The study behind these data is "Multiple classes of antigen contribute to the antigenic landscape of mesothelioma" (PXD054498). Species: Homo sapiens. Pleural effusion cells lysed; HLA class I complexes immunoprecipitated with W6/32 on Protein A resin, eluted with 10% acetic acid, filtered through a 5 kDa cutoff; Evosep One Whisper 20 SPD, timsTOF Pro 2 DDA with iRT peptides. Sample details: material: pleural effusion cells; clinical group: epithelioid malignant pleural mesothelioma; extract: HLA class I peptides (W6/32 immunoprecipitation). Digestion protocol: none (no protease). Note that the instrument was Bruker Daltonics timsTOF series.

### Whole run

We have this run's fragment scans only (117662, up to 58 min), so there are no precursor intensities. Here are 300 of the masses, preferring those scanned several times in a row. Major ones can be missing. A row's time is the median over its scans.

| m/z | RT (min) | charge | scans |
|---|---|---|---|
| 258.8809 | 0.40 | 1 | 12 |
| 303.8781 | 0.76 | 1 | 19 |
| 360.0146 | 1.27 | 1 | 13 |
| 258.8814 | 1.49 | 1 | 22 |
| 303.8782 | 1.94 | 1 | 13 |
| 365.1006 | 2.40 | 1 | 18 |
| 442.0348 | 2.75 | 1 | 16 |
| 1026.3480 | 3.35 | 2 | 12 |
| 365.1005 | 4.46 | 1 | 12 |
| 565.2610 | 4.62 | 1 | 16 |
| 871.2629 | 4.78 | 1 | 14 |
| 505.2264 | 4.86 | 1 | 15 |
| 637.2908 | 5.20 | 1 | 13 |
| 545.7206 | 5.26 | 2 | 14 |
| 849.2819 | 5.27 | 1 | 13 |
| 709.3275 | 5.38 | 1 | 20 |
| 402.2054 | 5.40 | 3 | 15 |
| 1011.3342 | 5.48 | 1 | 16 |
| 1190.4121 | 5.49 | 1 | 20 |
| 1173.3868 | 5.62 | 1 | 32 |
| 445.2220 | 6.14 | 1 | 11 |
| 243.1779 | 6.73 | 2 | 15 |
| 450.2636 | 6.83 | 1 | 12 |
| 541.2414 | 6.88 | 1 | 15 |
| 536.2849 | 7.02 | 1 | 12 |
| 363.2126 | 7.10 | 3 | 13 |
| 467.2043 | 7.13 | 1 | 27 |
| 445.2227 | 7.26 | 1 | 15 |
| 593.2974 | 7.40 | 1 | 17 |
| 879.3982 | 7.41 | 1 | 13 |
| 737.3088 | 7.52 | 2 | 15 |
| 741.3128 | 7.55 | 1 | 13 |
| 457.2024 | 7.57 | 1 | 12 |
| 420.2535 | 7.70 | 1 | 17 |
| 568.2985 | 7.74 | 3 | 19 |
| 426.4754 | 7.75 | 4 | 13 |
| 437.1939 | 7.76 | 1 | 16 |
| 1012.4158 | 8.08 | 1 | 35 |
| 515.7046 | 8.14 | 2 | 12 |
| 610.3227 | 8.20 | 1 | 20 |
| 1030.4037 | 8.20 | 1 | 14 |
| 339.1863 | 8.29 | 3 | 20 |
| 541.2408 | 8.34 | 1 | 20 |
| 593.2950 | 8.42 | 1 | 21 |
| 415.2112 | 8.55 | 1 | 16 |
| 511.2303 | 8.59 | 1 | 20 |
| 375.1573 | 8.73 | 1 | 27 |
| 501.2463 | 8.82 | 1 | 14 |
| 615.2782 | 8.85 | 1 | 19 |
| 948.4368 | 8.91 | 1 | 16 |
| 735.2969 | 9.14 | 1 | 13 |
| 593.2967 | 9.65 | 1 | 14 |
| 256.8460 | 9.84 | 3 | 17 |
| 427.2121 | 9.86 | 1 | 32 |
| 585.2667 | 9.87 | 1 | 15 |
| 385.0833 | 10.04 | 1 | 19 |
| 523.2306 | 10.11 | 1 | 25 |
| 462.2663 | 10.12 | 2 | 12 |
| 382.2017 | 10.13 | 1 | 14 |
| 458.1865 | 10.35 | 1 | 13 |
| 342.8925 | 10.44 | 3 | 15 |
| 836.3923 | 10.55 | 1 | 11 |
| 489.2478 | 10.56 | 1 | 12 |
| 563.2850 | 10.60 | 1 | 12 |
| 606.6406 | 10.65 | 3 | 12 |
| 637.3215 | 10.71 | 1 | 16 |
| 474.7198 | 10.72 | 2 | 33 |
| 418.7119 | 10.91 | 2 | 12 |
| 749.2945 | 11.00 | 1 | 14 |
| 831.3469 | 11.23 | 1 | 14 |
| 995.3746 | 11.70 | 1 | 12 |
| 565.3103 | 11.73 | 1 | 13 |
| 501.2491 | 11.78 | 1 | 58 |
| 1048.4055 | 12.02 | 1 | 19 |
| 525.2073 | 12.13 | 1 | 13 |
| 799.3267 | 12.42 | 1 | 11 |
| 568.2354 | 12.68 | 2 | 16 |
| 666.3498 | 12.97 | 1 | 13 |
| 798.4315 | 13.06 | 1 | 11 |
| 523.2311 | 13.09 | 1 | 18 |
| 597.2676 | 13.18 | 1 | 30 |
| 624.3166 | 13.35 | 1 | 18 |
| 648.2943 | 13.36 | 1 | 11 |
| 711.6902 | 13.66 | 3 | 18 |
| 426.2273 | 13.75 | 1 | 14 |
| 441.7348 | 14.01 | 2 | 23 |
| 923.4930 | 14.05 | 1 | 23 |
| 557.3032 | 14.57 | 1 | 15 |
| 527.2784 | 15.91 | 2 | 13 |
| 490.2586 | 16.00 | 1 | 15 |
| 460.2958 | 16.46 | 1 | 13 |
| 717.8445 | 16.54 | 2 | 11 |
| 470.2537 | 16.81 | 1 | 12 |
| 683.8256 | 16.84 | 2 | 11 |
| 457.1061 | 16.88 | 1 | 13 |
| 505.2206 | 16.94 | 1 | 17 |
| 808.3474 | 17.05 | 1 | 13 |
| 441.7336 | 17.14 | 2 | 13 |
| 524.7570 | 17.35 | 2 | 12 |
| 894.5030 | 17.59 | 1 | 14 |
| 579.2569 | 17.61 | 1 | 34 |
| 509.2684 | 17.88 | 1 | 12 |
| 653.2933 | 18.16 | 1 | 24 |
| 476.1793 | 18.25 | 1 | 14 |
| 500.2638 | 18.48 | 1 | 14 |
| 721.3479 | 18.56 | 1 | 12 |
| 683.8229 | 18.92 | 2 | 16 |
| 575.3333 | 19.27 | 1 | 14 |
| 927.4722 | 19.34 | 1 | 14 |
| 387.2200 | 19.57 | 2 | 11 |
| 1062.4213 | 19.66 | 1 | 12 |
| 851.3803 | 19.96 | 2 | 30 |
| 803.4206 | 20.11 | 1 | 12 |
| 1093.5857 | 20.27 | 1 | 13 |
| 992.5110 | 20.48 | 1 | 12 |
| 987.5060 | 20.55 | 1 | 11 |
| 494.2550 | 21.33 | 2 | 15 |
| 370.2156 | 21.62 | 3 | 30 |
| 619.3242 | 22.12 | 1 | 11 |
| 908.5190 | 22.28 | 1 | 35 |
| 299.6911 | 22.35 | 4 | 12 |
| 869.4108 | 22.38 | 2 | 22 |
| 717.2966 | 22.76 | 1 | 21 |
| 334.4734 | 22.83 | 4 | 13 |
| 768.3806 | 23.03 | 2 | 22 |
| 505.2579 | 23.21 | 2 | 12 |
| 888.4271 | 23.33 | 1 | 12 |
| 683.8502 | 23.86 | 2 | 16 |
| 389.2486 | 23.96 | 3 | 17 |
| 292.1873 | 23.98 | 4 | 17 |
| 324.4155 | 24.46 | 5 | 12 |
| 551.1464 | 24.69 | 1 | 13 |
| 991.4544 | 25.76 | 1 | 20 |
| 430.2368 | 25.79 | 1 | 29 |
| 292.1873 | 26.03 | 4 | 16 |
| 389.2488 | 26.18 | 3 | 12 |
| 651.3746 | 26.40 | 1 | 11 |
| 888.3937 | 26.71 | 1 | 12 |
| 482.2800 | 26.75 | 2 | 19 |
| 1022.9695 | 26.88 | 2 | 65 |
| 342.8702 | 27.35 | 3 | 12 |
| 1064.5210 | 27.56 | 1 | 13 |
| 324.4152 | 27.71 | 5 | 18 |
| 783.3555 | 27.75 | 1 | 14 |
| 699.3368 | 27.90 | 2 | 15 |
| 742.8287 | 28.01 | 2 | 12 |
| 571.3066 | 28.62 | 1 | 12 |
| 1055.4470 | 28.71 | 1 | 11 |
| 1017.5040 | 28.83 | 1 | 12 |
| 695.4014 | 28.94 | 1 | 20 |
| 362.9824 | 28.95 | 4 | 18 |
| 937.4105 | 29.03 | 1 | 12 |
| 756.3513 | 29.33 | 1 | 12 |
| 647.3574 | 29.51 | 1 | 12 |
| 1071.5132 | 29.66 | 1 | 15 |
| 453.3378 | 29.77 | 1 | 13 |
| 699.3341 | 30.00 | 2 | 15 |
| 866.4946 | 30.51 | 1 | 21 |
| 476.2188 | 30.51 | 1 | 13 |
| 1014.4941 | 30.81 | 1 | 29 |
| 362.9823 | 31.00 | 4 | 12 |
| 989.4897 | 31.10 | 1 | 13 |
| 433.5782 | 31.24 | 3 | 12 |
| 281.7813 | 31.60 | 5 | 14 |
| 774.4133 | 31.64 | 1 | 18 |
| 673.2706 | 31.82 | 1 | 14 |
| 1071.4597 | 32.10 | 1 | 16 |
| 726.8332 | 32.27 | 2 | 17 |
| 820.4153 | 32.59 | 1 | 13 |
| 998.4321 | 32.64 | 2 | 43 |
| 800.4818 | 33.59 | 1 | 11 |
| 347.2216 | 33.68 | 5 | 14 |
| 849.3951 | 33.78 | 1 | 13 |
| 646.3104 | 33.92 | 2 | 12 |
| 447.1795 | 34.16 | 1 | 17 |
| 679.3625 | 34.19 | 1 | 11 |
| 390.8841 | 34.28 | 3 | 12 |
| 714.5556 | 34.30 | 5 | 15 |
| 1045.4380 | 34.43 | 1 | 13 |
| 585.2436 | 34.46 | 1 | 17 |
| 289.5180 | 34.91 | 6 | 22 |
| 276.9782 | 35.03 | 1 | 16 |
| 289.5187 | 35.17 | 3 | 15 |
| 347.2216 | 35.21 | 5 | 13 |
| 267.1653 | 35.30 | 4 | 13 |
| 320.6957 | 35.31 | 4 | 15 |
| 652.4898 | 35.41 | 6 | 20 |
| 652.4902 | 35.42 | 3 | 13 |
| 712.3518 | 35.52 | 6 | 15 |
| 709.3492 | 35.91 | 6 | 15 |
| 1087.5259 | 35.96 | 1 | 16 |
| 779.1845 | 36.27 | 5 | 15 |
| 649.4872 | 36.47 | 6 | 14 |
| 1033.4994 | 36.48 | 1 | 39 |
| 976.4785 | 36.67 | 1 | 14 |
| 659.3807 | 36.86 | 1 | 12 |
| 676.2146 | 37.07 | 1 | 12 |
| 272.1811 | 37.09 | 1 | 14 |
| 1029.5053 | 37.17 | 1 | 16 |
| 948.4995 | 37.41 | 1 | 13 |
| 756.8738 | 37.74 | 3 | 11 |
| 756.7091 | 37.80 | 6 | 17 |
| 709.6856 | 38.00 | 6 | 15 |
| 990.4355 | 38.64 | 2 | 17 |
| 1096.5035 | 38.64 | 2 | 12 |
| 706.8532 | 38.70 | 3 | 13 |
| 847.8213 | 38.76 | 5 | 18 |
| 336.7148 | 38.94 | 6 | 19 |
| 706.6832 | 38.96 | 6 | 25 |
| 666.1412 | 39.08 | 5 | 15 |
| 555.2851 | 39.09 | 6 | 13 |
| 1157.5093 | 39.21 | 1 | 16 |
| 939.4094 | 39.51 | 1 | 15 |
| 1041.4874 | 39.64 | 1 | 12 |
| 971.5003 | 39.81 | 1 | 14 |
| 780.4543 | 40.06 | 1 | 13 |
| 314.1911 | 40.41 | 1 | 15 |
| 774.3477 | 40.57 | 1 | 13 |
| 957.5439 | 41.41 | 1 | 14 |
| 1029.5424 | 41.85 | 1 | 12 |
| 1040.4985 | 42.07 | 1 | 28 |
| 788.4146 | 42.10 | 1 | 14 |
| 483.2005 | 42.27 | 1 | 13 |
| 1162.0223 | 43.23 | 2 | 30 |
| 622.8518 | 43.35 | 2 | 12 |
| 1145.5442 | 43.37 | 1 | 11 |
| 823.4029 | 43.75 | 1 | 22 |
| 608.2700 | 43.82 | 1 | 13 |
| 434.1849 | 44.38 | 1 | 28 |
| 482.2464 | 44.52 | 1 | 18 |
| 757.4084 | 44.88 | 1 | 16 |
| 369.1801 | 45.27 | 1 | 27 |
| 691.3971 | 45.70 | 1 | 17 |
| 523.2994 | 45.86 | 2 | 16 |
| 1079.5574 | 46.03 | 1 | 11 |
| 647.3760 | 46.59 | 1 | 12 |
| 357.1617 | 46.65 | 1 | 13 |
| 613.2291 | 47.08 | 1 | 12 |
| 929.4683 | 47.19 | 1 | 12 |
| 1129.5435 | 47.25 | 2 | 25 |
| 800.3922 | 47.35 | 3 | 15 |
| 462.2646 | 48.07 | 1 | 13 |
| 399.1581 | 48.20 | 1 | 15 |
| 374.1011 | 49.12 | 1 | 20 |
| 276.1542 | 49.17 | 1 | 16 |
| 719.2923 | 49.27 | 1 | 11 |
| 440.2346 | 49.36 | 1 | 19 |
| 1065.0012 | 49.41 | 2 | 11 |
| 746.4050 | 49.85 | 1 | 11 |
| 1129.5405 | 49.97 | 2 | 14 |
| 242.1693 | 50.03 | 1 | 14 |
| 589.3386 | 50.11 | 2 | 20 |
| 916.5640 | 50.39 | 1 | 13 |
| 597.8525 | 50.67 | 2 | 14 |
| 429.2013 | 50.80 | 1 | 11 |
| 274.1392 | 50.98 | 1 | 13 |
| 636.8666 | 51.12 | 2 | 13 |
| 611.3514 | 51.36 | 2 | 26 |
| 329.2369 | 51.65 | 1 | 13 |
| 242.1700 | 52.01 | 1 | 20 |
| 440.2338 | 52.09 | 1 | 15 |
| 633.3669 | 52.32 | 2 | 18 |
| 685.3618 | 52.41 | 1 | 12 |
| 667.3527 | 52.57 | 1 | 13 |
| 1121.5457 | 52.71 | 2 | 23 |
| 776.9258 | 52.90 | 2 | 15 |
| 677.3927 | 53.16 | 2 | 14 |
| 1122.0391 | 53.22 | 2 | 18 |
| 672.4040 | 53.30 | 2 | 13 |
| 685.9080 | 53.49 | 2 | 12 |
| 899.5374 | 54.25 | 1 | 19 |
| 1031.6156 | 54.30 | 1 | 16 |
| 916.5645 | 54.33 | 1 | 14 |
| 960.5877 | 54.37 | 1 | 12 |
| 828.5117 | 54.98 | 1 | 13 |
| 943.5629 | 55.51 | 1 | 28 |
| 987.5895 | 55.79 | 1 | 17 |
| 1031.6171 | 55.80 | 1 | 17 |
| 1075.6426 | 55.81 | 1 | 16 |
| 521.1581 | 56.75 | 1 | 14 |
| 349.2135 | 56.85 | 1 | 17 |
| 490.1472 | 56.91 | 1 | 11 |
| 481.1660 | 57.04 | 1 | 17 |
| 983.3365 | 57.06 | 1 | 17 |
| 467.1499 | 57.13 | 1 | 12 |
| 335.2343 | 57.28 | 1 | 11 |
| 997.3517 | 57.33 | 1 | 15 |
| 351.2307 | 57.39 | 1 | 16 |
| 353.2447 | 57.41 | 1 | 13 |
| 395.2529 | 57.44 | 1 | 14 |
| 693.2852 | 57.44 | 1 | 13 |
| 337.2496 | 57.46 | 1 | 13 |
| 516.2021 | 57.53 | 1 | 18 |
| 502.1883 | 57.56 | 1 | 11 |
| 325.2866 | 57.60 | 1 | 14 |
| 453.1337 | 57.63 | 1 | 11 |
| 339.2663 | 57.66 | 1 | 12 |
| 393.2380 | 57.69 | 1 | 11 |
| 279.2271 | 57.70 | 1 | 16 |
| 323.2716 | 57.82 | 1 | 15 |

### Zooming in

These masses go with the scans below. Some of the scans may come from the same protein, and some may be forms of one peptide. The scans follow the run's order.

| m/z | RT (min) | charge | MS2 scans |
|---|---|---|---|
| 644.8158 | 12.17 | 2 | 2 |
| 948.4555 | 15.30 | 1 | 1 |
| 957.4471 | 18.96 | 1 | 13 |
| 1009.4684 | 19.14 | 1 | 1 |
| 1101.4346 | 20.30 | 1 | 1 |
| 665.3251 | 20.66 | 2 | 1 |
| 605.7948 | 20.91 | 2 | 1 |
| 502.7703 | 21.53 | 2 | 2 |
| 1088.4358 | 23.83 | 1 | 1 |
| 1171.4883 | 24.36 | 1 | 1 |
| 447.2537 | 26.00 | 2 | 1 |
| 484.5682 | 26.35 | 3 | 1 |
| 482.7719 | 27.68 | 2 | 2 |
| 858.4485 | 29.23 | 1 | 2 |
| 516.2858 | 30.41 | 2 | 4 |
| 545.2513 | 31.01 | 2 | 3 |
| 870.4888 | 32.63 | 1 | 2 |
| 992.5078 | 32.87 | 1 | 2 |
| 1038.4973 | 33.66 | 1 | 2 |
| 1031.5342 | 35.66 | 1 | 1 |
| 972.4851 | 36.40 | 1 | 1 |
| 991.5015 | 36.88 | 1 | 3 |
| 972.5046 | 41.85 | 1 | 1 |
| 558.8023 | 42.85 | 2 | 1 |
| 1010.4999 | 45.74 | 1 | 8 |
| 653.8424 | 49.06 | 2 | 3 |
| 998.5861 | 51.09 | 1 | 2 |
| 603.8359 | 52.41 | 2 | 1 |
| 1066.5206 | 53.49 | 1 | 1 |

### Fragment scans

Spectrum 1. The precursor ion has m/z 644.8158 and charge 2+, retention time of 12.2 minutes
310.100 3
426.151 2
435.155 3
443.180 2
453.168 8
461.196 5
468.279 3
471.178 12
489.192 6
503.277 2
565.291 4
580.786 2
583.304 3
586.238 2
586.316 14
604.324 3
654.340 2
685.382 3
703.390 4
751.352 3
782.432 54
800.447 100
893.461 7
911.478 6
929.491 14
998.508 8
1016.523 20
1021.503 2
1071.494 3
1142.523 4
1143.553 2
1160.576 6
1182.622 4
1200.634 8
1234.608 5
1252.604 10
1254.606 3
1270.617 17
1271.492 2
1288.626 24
Peak identities: no assignments
Best hit: none found

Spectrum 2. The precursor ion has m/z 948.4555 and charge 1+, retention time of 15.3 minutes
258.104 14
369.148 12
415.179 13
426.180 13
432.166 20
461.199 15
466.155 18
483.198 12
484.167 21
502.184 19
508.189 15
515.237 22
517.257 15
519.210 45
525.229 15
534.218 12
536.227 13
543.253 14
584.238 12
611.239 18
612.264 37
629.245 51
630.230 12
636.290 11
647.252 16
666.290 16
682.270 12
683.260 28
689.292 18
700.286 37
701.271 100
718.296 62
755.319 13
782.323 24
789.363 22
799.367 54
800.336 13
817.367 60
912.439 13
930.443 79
Peak identities: 701.271 b7-NH3, 930.443 parent-H2O, 718.296 b7, 817.367 b8, 799.367 b8-H2O, 629.245 b6-H2O, 519.210 b5, 700.286 b7-H2O, 789.363 a8, 432.166 b4, 502.184 b5-NH3, 647.252 b6, 258.104 b2, 800.336 b8-NH3, 630.230 b6-NH3
Best hit: QESSSQAVL (99%)
From: EARP and GARP complex-interacting protein 1 (EIPR1, Q53HC9)

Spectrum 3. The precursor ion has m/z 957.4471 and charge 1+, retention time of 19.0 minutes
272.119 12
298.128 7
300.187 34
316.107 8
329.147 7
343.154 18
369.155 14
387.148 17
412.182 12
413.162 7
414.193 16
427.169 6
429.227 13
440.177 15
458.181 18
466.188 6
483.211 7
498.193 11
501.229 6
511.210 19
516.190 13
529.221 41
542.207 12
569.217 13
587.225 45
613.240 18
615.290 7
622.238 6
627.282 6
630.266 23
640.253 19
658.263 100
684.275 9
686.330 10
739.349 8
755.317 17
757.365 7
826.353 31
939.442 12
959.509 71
Peak identities: 658.263 b7, 529.221 b6, 300.187 y3, 826.353 b9, 630.266 a7, 511.210 b6-H2O, 640.253 b7-H2O, 343.154 b4, 387.148 internal AADE, 755.317 b8, 414.193 b5, 429.227 y4, 272.119 b3, 939.442 parent-H2O, 686.330 y7, 316.107 internal ADE, 739.349 y8-H2O, 757.365 y8, 413.162 internal ADEP, 329.147 internal AAAD, 615.290 y6, 501.229 a6
Best hit: AEAAADEPAL (99%)
From: DNA-binding protein inhibitor ID-4 (ID4, P47928)

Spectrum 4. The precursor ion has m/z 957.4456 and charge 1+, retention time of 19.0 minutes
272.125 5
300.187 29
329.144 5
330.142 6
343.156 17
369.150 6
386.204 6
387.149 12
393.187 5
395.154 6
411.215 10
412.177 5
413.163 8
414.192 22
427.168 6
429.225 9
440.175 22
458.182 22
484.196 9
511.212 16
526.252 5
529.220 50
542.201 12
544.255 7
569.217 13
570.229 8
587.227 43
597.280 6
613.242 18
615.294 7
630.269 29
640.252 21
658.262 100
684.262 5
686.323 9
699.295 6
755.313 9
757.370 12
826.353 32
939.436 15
The same precursor as scan 3 and at about the same time. Recurring here: scan 3's b7, b8, b9, y3, y4, y6, y7 and y8.
Peak identities: 658.262 b7, 529.220 b6, 826.353 b9, 300.187 y3, 630.269 a7, 414.192 b5, 640.252 b7-H2O, 343.156 b4, 511.212 b6-H2O, 939.436 parent-H2O, 387.149 internal AADE, 757.370 y8, 411.215 y4-H2O, 686.323 y7, 755.313 b8, 429.225 y4, 413.163 internal ADEP, 615.294 y6, 544.255 y5, 386.204 a5, 597.280 y6-H2O, 272.125 b3, 329.144 internal AAAD, 526.252 y5-H2O
Best hit: AEAAADEPAL (99%)
From: DNA-binding protein inhibitor ID-4 (ID4, P47928)

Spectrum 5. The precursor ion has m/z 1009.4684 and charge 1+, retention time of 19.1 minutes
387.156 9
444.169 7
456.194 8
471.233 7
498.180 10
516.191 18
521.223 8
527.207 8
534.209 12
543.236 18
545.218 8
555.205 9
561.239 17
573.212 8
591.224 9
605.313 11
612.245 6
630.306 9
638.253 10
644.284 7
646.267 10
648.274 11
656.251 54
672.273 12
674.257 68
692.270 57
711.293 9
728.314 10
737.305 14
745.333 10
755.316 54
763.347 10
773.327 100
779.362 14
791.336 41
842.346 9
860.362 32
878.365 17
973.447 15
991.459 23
Peak identities: 773.327 b8-H2O, 674.257 b7-H2O, 692.270 b7, 791.336 b8, 860.362 b9-H2O, 991.459 parent-H2O, 516.191 b5-H2O, 878.365 b9, 779.362 y8, 534.209 b5, 605.313 y6, 763.347 a8, 591.224 b6, 573.212 b6-H2O
Best hit: TESSEGTVSL (99%)
From: Telomeric repeat-binding factor 1 (TERF1, P54274)

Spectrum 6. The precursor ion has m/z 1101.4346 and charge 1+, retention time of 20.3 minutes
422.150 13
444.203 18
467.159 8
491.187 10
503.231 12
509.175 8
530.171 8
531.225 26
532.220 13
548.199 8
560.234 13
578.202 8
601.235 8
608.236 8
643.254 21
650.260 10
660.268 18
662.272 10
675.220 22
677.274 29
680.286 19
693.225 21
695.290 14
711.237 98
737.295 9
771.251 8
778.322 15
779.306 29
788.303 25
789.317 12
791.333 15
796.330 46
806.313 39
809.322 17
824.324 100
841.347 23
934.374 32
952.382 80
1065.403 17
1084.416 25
Peak identities: 824.324 b7, 711.237 b6, 952.382 b8, 796.330 a7, 806.313 b7-H2O, 934.374 b8-H2O, 1084.416 parent-NH3, 693.225 b6-H2O, 680.286 y6, 444.203 internal SDLQ, 809.322 y7, 791.333 y7-H2O, 422.150 b3, 662.272 y6-H2O, 578.202 b5-H2O, 509.175 b4
Best hit: YEESSDLQM (99%)
From: EP300-interacting inhibitor of differentiation 1 (EID1, Q9Y6B2)

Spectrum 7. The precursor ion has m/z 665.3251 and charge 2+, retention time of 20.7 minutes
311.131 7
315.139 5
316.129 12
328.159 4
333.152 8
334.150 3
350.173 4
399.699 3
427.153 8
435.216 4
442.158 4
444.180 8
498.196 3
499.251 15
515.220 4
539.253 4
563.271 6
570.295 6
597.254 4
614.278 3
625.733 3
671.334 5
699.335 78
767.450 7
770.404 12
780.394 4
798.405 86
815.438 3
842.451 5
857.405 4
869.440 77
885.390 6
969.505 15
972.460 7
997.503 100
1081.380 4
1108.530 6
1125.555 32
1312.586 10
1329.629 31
Peak identities: 997.503 b9, 798.405 b7, 699.335 b6, 869.440 b8, 1125.555 b10, 1329.629 parent, 499.251 b4, 969.505 a9, 316.129 y2-NH3, 770.404 a7, 444.180 y3-NH3, 333.152 y2, 1108.530 b10-NH3, 563.271 b10(2+), 570.295 b5, 671.334 a6, 315.139 y2-H2O, 515.220 y4-NH3, 435.216 b8(2+), 350.173 b6(2+), 780.394 b7-H2O, 328.159 internal AQQ, 334.150 y2+i, 614.278 y5-NH3, 399.699 b7(2+)
Best hit: RQVDAEVAQQW (99%)
From: NF-kappa-B inhibitor-interacting Ras-like protein 1 (NKIRAS1, Q9NYS0)

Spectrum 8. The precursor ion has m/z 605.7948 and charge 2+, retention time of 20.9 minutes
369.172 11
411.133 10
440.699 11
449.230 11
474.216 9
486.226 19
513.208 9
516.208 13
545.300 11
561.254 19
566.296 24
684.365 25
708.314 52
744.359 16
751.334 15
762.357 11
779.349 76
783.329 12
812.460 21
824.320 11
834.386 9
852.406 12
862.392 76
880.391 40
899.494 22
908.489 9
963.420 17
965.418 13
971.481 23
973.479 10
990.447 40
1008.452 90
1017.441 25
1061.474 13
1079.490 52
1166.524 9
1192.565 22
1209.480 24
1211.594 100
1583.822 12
Peak identities: 1008.452 b9, 862.392 b8-H2O, 779.349 b7, 1079.490 b10, 708.314 b6, 990.447 b9-H2O, 880.391 b8, 561.254 b5, 1061.474 b10-H2O, 852.406 a8, 369.172 b3-H2O, 440.699 b8(2+), 474.216 b4
Best hit: KEESSFATQAL (99%)
From: Tetratricopeptide repeat protein 7A (TTC7A, Q9ULT0)
Likely interfering peptide: RVDDVVKSMY, charge 2, m/z 606.30; its peaks: 486.226 b4, 684.365 b6, 812.460 b7, 899.494 b8

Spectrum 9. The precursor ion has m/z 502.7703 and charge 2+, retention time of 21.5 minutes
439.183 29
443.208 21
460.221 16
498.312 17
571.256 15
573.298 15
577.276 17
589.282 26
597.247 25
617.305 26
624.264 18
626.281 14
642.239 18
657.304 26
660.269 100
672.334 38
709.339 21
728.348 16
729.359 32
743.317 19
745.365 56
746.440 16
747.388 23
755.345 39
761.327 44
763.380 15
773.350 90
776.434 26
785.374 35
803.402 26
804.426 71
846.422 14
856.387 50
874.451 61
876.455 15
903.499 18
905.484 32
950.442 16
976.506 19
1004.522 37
Peak identities: no assignments
Best hit: no peptide assigned

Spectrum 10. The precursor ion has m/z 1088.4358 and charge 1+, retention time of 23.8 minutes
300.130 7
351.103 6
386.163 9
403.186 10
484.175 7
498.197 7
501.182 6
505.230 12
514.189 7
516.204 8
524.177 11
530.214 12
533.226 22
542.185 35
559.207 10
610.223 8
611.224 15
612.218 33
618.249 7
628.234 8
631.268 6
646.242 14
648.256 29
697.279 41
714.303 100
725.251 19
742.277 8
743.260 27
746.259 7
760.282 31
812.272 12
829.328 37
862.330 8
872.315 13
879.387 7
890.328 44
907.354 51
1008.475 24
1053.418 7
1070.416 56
Peak identities: 714.303 y6, 1070.416 parent-H2O, 907.354 b8, 890.328 b8-NH3, 697.279 y6-NH3, 829.328 y7, 542.185 b5-NH3, 760.282 b7, 743.260 b7-NH3, 533.226 internal PSSNF, 646.242 b6, 530.214 y4, 559.207 b5, 386.163 internal PSSN, 628.234 b6-H2O, 742.277 b7-H2O, 618.249 a6
Best hit: QMDPSSNFY (99%)
From: Ras-GEF domain-containing family member 1B (RASGEF1B, Q0VAM2)

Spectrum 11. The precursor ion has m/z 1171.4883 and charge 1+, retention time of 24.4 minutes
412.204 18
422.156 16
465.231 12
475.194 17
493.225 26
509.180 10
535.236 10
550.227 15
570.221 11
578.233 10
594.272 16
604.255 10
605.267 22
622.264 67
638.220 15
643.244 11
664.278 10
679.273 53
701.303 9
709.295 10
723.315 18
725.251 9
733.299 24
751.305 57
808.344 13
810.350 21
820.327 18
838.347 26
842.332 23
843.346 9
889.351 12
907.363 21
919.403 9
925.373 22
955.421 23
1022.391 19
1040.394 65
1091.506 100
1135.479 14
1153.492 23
Peak identities: 622.264 b5, 1040.394 b9, 751.305 b6, 679.273 y6, 493.225 b4, 838.347 b7, 733.299 b6-H2O, 842.332 y7, 1153.492 parent-H2O, 955.421 y8, 925.373 b8, 907.363 b8-H2O, 810.350 a7, 1022.391 b9-H2O, 723.315 a6, 820.327 b7-H2O, 422.156 internal YEE, 594.272 a5, 550.227 y5, 465.231 a4, 509.180 internal YEES, 604.255 b5-H2O, 535.236 internal ELYE, 843.346 y7+i
Best hit: SELYEESSDL (99%)
From: EP300-interacting inhibitor of differentiation 1 (EID1, Q9Y6B2)

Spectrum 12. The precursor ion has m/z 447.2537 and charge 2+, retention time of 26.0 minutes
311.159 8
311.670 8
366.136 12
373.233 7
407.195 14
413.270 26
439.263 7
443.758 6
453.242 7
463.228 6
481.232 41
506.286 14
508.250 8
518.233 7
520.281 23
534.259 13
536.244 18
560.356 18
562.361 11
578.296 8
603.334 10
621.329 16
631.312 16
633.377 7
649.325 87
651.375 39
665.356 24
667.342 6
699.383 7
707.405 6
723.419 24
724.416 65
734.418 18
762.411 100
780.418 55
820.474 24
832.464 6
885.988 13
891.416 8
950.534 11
Peak identities: 762.411 b7, 649.325 b6, 780.418 y7, 481.232 b4, 651.375 y6, 413.270 y4, 734.418 a7, 621.329 a6, 631.312 b6-H2O, 407.195 internal THPA, 578.296 b5, 453.242 a4, 633.377 y6-H2O, 463.228 b4-H2O
Best hit: LETHPALL (99%)
From: DNA-binding protein inhibitor ID-4 (ID4, P47928)

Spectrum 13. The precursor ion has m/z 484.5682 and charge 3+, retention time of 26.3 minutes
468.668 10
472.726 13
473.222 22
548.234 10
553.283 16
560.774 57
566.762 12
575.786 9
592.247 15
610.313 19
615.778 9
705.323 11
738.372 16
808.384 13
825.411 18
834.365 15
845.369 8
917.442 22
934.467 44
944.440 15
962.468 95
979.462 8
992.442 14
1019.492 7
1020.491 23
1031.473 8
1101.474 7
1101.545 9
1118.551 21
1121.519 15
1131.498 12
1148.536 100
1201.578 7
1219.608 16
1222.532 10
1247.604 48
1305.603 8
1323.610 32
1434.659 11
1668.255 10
Peak identities: 1148.536 b9, 962.468 b8, 1247.604 b10, 934.467 a8, 1323.610 y10, 473.222 b8-NH3(2+), 825.411 b7, 738.372 b6, 1219.608 a10, 944.440 b8-H2O, 472.726 b8-H2O(2+), 808.384 b7-NH3, 1131.498 b9-NH3, 1222.532 y9, 548.234 internal HSHW, 615.778 b10-NH3(2+), 1305.603 y10-H2O
Best hit: KTLEEHSHWVW (85%)
From: EARP and GARP complex-interacting protein 1 (EIPR1, Q53HC9)

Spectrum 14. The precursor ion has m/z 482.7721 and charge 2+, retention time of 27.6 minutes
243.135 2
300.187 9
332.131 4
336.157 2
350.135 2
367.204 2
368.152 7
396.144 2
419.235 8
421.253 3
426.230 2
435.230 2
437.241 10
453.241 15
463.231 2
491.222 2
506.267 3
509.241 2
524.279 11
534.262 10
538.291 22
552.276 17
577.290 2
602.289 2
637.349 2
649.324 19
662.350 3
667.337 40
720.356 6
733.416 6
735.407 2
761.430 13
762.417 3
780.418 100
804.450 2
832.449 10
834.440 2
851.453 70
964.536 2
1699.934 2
Peak identities: 780.418 y7, 851.453 y8, 667.337 y6, 538.291 y5, 649.324 y6-H2O, 437.241 y4, 300.187 y3, 419.235 y4-H2O, 368.152 internal ETH, 762.417 b7, 426.230 y8(2+), 336.157 internal THP, 964.536 parent, 243.135 internal LE
Best hit: LALETHPAL (99%)
From: DNA-binding protein inhibitor ID-4 (ID4, P47928)

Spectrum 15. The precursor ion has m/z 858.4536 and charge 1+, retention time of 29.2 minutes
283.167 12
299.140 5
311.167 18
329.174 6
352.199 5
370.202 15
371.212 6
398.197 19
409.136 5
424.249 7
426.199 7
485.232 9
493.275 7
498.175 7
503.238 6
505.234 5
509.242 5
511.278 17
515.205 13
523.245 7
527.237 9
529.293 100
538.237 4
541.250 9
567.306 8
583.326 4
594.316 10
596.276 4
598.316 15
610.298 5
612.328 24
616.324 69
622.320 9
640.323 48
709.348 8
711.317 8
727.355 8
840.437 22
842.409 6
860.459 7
Peak identities: 529.293 y6, 616.324 y7, 640.323 b7, 612.328 a7, 840.437 parent-H2O, 398.197 internal PGGVS, 311.167 internal PGGV, 511.278 y6-H2O, 598.316 y7-H2O, 709.348 b8-H2O, 727.355 b8, 523.245 b6-H2O
Best hit: LESPGGVSL (75%); alternatively IESPGGSVL (25%)
From: Ras and Rab interactor 1 (RIN1, Q13671), if the peptide is right

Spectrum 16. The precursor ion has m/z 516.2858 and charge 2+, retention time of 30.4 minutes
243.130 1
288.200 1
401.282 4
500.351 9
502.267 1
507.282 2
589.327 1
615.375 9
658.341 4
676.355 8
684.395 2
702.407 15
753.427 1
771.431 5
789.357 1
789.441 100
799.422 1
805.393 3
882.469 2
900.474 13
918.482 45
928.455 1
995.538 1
Peak identities: 789.441 y7, 918.482 y8, 702.407 y6, 900.474 b8, 615.375 y5, 500.351 y4, 771.431 y7-H2O, 401.282 y3, 882.469 b8-H2O, 684.395 y6-H2O, 507.282 parent-H2O(2+), 288.200 y2, 243.130 b2
Best hit: IESSDVIRL (99%)
From: WD40 repeat-containing protein SMU1 (SMU1, Q2TAY7)

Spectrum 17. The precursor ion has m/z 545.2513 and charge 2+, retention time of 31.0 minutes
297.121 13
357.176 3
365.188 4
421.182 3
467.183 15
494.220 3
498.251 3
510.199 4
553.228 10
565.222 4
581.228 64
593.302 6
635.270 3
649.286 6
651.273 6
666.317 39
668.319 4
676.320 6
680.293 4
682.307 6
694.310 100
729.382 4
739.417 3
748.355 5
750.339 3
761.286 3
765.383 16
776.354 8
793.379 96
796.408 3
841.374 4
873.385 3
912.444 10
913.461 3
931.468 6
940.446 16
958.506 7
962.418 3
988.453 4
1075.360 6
Peak identities: 694.310 b6, 793.379 b7, 581.228 b5, 666.317 a6, 940.446 b8, 765.383 a7, 467.183 b4, 297.121 y2, 912.444 a8, 553.228 a5, 776.354 b7-NH3, 365.188 internal HNI, 913.461 a8+i
Best hit: AEEHNIVFM (99%)
From: Tuftelin-interacting protein 11 (TFIP11, Q9UBB9)

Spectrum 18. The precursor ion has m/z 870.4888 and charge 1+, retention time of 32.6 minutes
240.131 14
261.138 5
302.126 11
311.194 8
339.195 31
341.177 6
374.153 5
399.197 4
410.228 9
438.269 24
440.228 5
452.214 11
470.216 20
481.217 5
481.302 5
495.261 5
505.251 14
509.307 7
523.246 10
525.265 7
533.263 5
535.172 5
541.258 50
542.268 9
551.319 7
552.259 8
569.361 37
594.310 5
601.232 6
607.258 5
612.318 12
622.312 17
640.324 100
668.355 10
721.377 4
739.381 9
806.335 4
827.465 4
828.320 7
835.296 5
Peak identities: 640.324 b7, 541.258 b6, 569.361 y6, 339.195 internal PAAV, 438.269 internal PAAVV, 470.216 b5, 622.312 b7-H2O, 240.131 internal APA, 302.126 b3, 452.214 b5-H2O, 523.246 b6-H2O, 542.268 b6+i, 739.381 b8, 399.197 b4, 721.377 b8-H2O
Best hit: TEAPAAVVI (99%)
From: rRNA methyltransferase 3, mitochondrial (MRM3, Q9HC36)

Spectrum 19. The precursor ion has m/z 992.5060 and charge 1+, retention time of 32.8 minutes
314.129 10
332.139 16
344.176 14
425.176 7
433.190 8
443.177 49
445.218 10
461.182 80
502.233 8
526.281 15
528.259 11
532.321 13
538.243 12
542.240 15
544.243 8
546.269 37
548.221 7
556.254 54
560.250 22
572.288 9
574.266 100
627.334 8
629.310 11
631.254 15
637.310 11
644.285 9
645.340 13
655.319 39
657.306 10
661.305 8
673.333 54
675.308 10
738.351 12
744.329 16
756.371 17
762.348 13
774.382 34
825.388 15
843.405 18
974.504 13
Peak identities: 574.266 b5, 461.182 b4, 673.333 b6, 556.254 b5-H2O, 443.177 b4-H2O, 655.319 b6-H2O, 546.269 a5, 774.382 b7, 843.405 b8-H2O, 756.371 b7-H2O, 332.139 b3, 344.176 internal TEI, 532.321 y5, 645.340 a6, 974.504 parent-H2O, 433.190 a4
Best hit: TETEIVTSL (99%)
From: BBSome complex member BBS2 (BBS2, Q9BXC9)

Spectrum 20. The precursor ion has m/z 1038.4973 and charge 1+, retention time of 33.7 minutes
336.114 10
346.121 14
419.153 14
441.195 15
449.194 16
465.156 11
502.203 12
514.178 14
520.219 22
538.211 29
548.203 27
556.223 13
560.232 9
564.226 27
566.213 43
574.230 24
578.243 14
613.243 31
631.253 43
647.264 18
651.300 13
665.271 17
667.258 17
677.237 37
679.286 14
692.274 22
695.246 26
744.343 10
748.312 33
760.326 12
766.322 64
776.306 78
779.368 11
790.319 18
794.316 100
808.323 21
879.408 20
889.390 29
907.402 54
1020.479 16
Peak identities: 794.316 b7, 776.306 b7-H2O, 766.322 a7, 907.402 b8, 631.253 b6, 613.243 b6-H2O, 889.390 b8-H2O, 574.230 b5, 879.408 a8, 1020.479 parent-H2O, 441.195 b4-H2O, 346.121 internal TED, 556.223 b5-H2O, 465.156 internal EDGY, 336.114 internal DGY
Best hit: VETEDGYIL (99%)
From: Lysosomal acid lipase/cholesteryl ester hydrolase (LIPA, P38571)

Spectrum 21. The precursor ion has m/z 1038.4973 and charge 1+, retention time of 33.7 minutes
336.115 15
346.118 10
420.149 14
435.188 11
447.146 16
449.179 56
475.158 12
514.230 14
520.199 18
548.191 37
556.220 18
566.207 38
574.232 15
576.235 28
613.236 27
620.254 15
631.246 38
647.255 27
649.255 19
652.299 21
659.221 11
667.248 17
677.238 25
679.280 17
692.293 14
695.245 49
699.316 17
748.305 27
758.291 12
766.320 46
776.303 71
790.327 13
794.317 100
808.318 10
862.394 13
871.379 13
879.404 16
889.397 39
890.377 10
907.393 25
The same precursor as scan 20 and at about the same time. The peaks in common include scan 20's b5, b6, b7 and b8.
Peak identities: 794.317 b7, 776.303 b7-H2O, 766.320 a7, 889.397 b8-H2O, 631.246 b6, 613.236 b6-H2O, 907.393 b8, 556.220 b5-H2O, 879.404 a8, 574.232 b5, 336.115 internal DGY
Best hit: VETEDGYIL (99%)
From: Lysosomal acid lipase/cholesteryl ester hydrolase (LIPA, P38571)

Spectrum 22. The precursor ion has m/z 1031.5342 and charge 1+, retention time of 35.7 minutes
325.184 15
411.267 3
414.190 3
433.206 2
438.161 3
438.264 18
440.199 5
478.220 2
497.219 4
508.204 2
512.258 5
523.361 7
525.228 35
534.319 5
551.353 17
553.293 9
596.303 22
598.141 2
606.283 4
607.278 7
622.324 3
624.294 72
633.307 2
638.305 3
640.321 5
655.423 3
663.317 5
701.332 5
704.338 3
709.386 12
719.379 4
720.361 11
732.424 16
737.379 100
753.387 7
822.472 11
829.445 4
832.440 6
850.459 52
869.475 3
Peak identities: 737.379 b7, 624.294 b6, 850.459 b8, 525.228 b5, 596.303 a6, 438.264 internal PQVI, 551.353 internal PQVIL, 732.424 y6, 325.184 internal PQV, 709.386 a7, 822.472 a8, 606.283 b6-H2O, 829.445 y7-H2O, 508.204 b5-NH3
Best hit: PSDPQVILY (99%)
From: Tetratricopeptide repeat protein 7A (TTC7A, Q9ULT0)

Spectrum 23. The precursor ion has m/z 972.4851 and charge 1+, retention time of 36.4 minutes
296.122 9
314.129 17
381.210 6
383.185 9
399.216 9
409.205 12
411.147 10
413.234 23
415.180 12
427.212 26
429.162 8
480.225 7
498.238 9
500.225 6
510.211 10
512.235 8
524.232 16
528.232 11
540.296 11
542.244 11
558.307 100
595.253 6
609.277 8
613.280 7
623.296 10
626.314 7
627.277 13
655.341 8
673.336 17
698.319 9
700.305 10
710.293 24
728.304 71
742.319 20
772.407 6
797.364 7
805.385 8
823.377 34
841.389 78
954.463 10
Peak identities: 558.307 y5, 841.389 b8, 728.304 b7, 823.377 b8-H2O, 427.212 internal PDTI, 710.293 b7-H2O, 673.336 y6, 314.129 internal PDT, 415.180 b4, 540.296 y5-H2O, 700.305 a7, 954.463 parent-H2O, 296.122 internal PDT-H2O, 429.162 internal DPDT, 512.235 b5, 772.407 y7
Best hit: AEVDPDTIL (99%)
From: Polymerase delta-interacting protein 3 (POLDIP3, Q9BY77)

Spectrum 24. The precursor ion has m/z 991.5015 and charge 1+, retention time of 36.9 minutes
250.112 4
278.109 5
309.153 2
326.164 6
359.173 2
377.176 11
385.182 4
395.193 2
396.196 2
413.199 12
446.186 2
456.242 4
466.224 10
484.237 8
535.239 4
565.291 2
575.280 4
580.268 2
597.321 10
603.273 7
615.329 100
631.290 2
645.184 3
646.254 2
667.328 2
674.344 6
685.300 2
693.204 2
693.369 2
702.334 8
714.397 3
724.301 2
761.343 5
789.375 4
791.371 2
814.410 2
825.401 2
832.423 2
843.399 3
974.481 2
Peak identities: 615.329 y6, 413.199 internal PEVS, 377.176 b3, 597.321 y6-H2O, 484.237 internal PEVSA, 702.334 b6, 603.273 b5, 674.344 a6, 326.164 internal VPE, 278.109 b2, 789.375 b7, 250.112 a2, 575.280 a5, 843.399 b8-NH3, 714.397 y7, 685.300 b6-NH3, 974.481 parent-NH3
Best hit: NYVPEVSAL (99%)
From: Small ribosomal subunit protein eS17 (RPS17, P08708)

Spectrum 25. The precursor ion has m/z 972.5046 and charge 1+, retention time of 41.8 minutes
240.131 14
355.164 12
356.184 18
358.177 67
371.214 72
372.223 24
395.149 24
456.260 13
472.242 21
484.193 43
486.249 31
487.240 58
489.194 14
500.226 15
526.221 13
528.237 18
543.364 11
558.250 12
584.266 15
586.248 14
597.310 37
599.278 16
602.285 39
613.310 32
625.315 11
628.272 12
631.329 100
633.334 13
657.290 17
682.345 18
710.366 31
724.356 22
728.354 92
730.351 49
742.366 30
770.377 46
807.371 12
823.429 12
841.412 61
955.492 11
Peak identities: 728.354 y7, 371.214 y4, 841.412 b8, 487.240 b4, 770.377 b7, 602.285 b5, 597.310 y6-H2O, 710.366 y7-H2O, 486.249 y5, 742.366 a7, 372.223 y4+i, 584.266 b5-H2O, 240.131 internal PAA, 823.429 b8-H2O, 355.164 internal DPAA, 955.492 parent-NH3
Best hit: MIIEDPAAL (99%)
From: HMG box transcription factor BBX (BBX, Q8WY36)

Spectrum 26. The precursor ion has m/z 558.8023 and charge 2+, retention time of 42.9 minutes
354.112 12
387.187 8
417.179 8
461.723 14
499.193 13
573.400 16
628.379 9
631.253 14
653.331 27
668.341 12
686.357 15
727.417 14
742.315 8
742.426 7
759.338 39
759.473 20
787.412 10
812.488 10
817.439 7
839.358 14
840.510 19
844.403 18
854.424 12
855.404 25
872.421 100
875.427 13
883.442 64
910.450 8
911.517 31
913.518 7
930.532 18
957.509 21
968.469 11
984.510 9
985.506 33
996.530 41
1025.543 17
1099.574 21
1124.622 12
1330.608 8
Peak identities: 872.421 b8, 759.338 b7, 985.506 b9, 855.404 b8-NH3, 957.509 a9, 759.473 y6, 930.532 y8, 573.400 y5, 742.315 b7-NH3, 913.518 y8-NH3
Best hit: GEGNWSKILL (99%)
From: Telomeric repeat-binding factor 1 (TERF1, P54274)

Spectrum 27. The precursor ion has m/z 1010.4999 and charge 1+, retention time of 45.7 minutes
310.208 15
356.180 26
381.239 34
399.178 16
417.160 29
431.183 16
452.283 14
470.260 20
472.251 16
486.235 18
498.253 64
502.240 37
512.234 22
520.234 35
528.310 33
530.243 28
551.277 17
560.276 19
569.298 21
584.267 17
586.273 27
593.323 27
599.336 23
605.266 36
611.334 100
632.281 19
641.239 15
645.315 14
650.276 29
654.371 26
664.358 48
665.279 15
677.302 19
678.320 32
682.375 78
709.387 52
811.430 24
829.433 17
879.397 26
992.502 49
Peak identities: 611.334 b6, 682.375 b7, 498.253 b5, 709.387 y6, 992.502 parent-H2O, 664.358 b7-H2O, 528.310 internal PVIAF, 593.323 b6-H2O, 654.371 a7, 811.430 b8-H2O, 470.260 a5, 829.433 b8, 399.178 b4, 310.208 internal PVI
Best hit: ATEPVIAFY (90%)
From: Adenylate kinase isoenzyme 1 (AK1, P00568)
Likely interfering peptide: SEAEIFTTL, charge 1, m/z 1010.50; its peaks: 417.160 b4, 530.243 b5, 677.302 b6, 879.397 b8

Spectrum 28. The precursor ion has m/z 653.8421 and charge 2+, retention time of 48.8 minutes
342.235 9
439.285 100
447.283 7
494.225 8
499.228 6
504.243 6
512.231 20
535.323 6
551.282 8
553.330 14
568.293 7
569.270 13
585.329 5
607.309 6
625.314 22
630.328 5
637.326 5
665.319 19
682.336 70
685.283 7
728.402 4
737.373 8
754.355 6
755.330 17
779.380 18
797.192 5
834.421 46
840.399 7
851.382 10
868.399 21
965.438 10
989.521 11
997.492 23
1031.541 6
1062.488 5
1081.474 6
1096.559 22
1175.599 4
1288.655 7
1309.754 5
Peak identities: 439.285 y4, 682.336 internal PVELEN, 625.314 b6, 868.399 b8, 512.231 b5, 553.330 y5, 851.382 b8-NH3, 965.438 b9, 342.235 y3, 494.225 b5-H2O, 840.399 a8, 568.293 internal PVELE, 607.309 b6-H2O, 754.355 b7, 1062.488 b10, 1175.599 b11
Best hit: GEPVELENPPLL (99%)
From: TP53-binding protein 1 (TP53BP1, Q12888)

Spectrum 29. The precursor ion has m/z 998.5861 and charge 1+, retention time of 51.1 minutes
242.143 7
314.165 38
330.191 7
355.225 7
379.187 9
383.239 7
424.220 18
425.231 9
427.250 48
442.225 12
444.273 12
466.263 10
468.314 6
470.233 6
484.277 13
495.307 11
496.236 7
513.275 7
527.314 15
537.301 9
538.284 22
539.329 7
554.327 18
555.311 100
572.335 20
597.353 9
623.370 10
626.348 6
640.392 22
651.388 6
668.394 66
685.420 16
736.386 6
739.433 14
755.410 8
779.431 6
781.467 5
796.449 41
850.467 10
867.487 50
Peak identities: 555.311 b6, 668.394 b7, 867.487 b9, 427.250 b4, 796.449 b8, 314.165 b3, 640.392 a7, 572.335 y6, 685.420 y7, 527.314 a6, 484.277 b5, 444.273 y4, 466.263 b5-H2O, 850.467 b9-NH3, 537.301 b6-H2O, 355.225 internal LLGA, 779.431 b8-NH3, 781.467 y8-NH3
Best hit: AELLGALQAL (85%); alternatively AELLQIQAL (15%)
From: Thymus-specific serine protease (PRSS16, Q9NQE7)

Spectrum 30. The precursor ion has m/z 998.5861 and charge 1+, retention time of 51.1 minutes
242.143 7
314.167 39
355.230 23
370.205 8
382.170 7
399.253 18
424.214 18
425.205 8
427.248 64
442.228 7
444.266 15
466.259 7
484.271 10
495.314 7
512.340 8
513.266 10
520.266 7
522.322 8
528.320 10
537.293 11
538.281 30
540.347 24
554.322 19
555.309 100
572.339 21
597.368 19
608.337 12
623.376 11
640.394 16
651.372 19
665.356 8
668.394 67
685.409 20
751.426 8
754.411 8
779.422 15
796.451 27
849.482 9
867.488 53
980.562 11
The same precursor as scan 29 and at about the same time. The peaks in common include scan 29's b5, b6, b7, b8, b9, y4, y6 and y7.
Peak identities: 555.309 b6, 668.394 b7, 427.248 b4, 867.488 b9, 314.167 b3, 796.451 b8, 355.230 internal LLGA, 572.339 y6, 685.409 y7, 399.253 a4, 640.394 a7, 444.266 y4, 779.422 b8-NH3, 980.562 parent-H2O, 537.293 b6-H2O, 484.271 b5, 849.482 b9-H2O, 370.205 internal GALQ, 242.143 internal LQ, 466.259 b5-H2O
Best hit: AELLGALQAL (75%); alternatively AELLQIQAL (25%)
From: Thymus-specific serine protease (PRSS16, Q9NQE7), if the peptide is right

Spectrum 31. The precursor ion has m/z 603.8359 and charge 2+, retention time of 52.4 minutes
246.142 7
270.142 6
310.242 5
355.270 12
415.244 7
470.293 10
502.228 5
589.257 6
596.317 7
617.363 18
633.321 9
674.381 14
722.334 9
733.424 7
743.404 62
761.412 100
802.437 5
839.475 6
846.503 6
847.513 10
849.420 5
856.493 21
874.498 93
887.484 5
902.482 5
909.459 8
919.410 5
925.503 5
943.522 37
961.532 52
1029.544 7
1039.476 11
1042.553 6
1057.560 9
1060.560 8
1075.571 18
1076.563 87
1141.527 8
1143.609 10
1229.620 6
Peak identities: 761.412 b7, 874.498 b8, 743.404 b7-H2O, 961.532 b9, 943.522 b9-H2O, 856.493 b8-H2O, 1075.571 b10, 617.363 b5, 674.381 b6, 355.270 b3, 470.293 b4, 1057.560 b10-H2O, 1060.560 y10-H2O, 733.424 a7, 246.142 y2, 846.503 a8
Best hit: KLLDFGSLSNL (99%)
From: Small ribosomal subunit protein eS17 (RPS17, P08708)

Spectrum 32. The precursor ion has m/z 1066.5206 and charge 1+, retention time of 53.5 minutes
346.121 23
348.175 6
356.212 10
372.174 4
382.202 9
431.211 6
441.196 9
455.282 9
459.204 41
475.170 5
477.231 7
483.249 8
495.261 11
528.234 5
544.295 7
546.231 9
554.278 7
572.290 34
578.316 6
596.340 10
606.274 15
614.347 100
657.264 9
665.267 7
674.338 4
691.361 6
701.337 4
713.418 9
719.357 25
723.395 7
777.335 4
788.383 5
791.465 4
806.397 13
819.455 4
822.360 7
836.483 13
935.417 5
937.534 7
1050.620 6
Peak identities: 459.204 b4, 572.290 b5, 719.357 b6, 346.121 b3, 806.397 b7, 356.212 internal ELI, 441.196 b4-H2O, 544.295 a5, 554.278 b5-H2O, 477.231 y4-H2O, 348.175 y3, 431.211 a4, 691.361 a6, 788.383 b7-H2O, 935.417 b8, 372.174 internal EEL, 701.337 b6-H2O
Best hit: SEELIFSEL (99%)
From: Cap-specific mRNA (nucleoside-2'-O-)-methyltransferase 2 (CMTR2, Q8IYT2)

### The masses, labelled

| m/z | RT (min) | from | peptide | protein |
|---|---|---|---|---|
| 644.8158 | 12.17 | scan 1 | unlabelled | - |
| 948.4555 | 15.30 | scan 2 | QESSSQAVL | EIPR1 |
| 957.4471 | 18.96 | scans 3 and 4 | AEAAADEPAL | ID4 |
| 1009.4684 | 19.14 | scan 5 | TESSEGTVSL | TERF1 |
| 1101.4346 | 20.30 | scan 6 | YEESSDLQM | EID1 |
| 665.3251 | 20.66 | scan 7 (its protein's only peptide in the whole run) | RQVDAEVAQQW | NKIRAS1 (rests on one peptide) |
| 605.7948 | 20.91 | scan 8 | KEESSFATQAL | TTC7A |
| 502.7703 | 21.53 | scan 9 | unlabelled | - |
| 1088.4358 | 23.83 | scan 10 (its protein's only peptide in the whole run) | QMDPSSNFY | RASGEF1B (rests on one peptide) |
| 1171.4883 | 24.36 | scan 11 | SELYEESSDL | EID1 |
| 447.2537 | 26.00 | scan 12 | LETHPALL | ID4 |
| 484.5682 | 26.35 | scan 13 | KTLEEHSHWVW | EIPR1 |
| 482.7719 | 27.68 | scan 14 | LALETHPAL | ID4 |
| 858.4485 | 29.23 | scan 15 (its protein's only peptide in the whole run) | LESPGGVSL (uncertain) | RIN1, if the peptide is right (rests on one peptide) |
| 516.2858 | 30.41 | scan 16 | IESSDVIRL | SMU1 |
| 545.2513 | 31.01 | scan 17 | AEEHNIVFM | TFIP11 |
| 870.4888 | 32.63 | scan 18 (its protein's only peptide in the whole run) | TEAPAAVVI | MRM3 (rests on one peptide) |
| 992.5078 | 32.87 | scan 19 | TETEIVTSL | BBS2 |
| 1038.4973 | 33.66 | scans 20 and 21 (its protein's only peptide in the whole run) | VETEDGYIL | LIPA (rests on one peptide) |
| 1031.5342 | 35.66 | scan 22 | PSDPQVILY | TTC7A |
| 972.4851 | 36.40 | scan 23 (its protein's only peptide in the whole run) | AEVDPDTIL | POLDIP3 (rests on one peptide) |
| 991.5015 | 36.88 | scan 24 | NYVPEVSAL | RPS17 |
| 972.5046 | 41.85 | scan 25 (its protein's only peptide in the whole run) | MIIEDPAAL | BBX (rests on one peptide) |
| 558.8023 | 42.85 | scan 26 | GEGNWSKILL | TERF1 |
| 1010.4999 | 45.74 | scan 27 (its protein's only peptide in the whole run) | ATEPVIAFY | AK1 (rests on one peptide) |
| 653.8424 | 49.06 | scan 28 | GEPVELENPPLL | TP53BP1 |
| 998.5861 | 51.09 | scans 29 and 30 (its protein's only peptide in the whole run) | AELLGALQAL | PRSS16 (rests on one peptide) |
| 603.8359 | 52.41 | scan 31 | KLLDFGSLSNL | RPS17 |
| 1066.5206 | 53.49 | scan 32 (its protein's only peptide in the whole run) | SEELIFSEL | CMTR2 (rests on one peptide) |

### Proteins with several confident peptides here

- Scans 2 and 13: 2 peptides of EARP and GARP complex-interacting protein 1 (EIPR1, Q53HC9). These scans cover residues 165-173 and 266-276 of its 387 residues.
- Scans 3, 4, 12 and 14: 3 peptides of DNA-binding protein inhibitor ID-4 (ID4, P47928). These scans cover residues 53-62 and 106-115 of its 161 residues.
- Scans 5 and 26: 2 peptides of Telomeric repeat-binding factor 1 (TERF1, P54274). These scans cover residues 305-314 and 399-408 of its 439 residues.
- Scans 6 and 11: 2 peptides of EP300-interacting inhibitor of differentiation 1 (EID1, Q9Y6B2). These scans cover residues 8-19 of its 187 residues.
- Scans 8 and 22: 2 peptides of Tetratricopeptide repeat protein 7A (TTC7A, Q9ULT0). These scans cover residues 314-324 and 529-537 of its 858 residues.
- Scans 24 and 31: 2 peptides of Small ribosomal subunit protein eS17 (RPS17, P08708). These scans cover residues 83-91 and 107-117 of its 135 residues.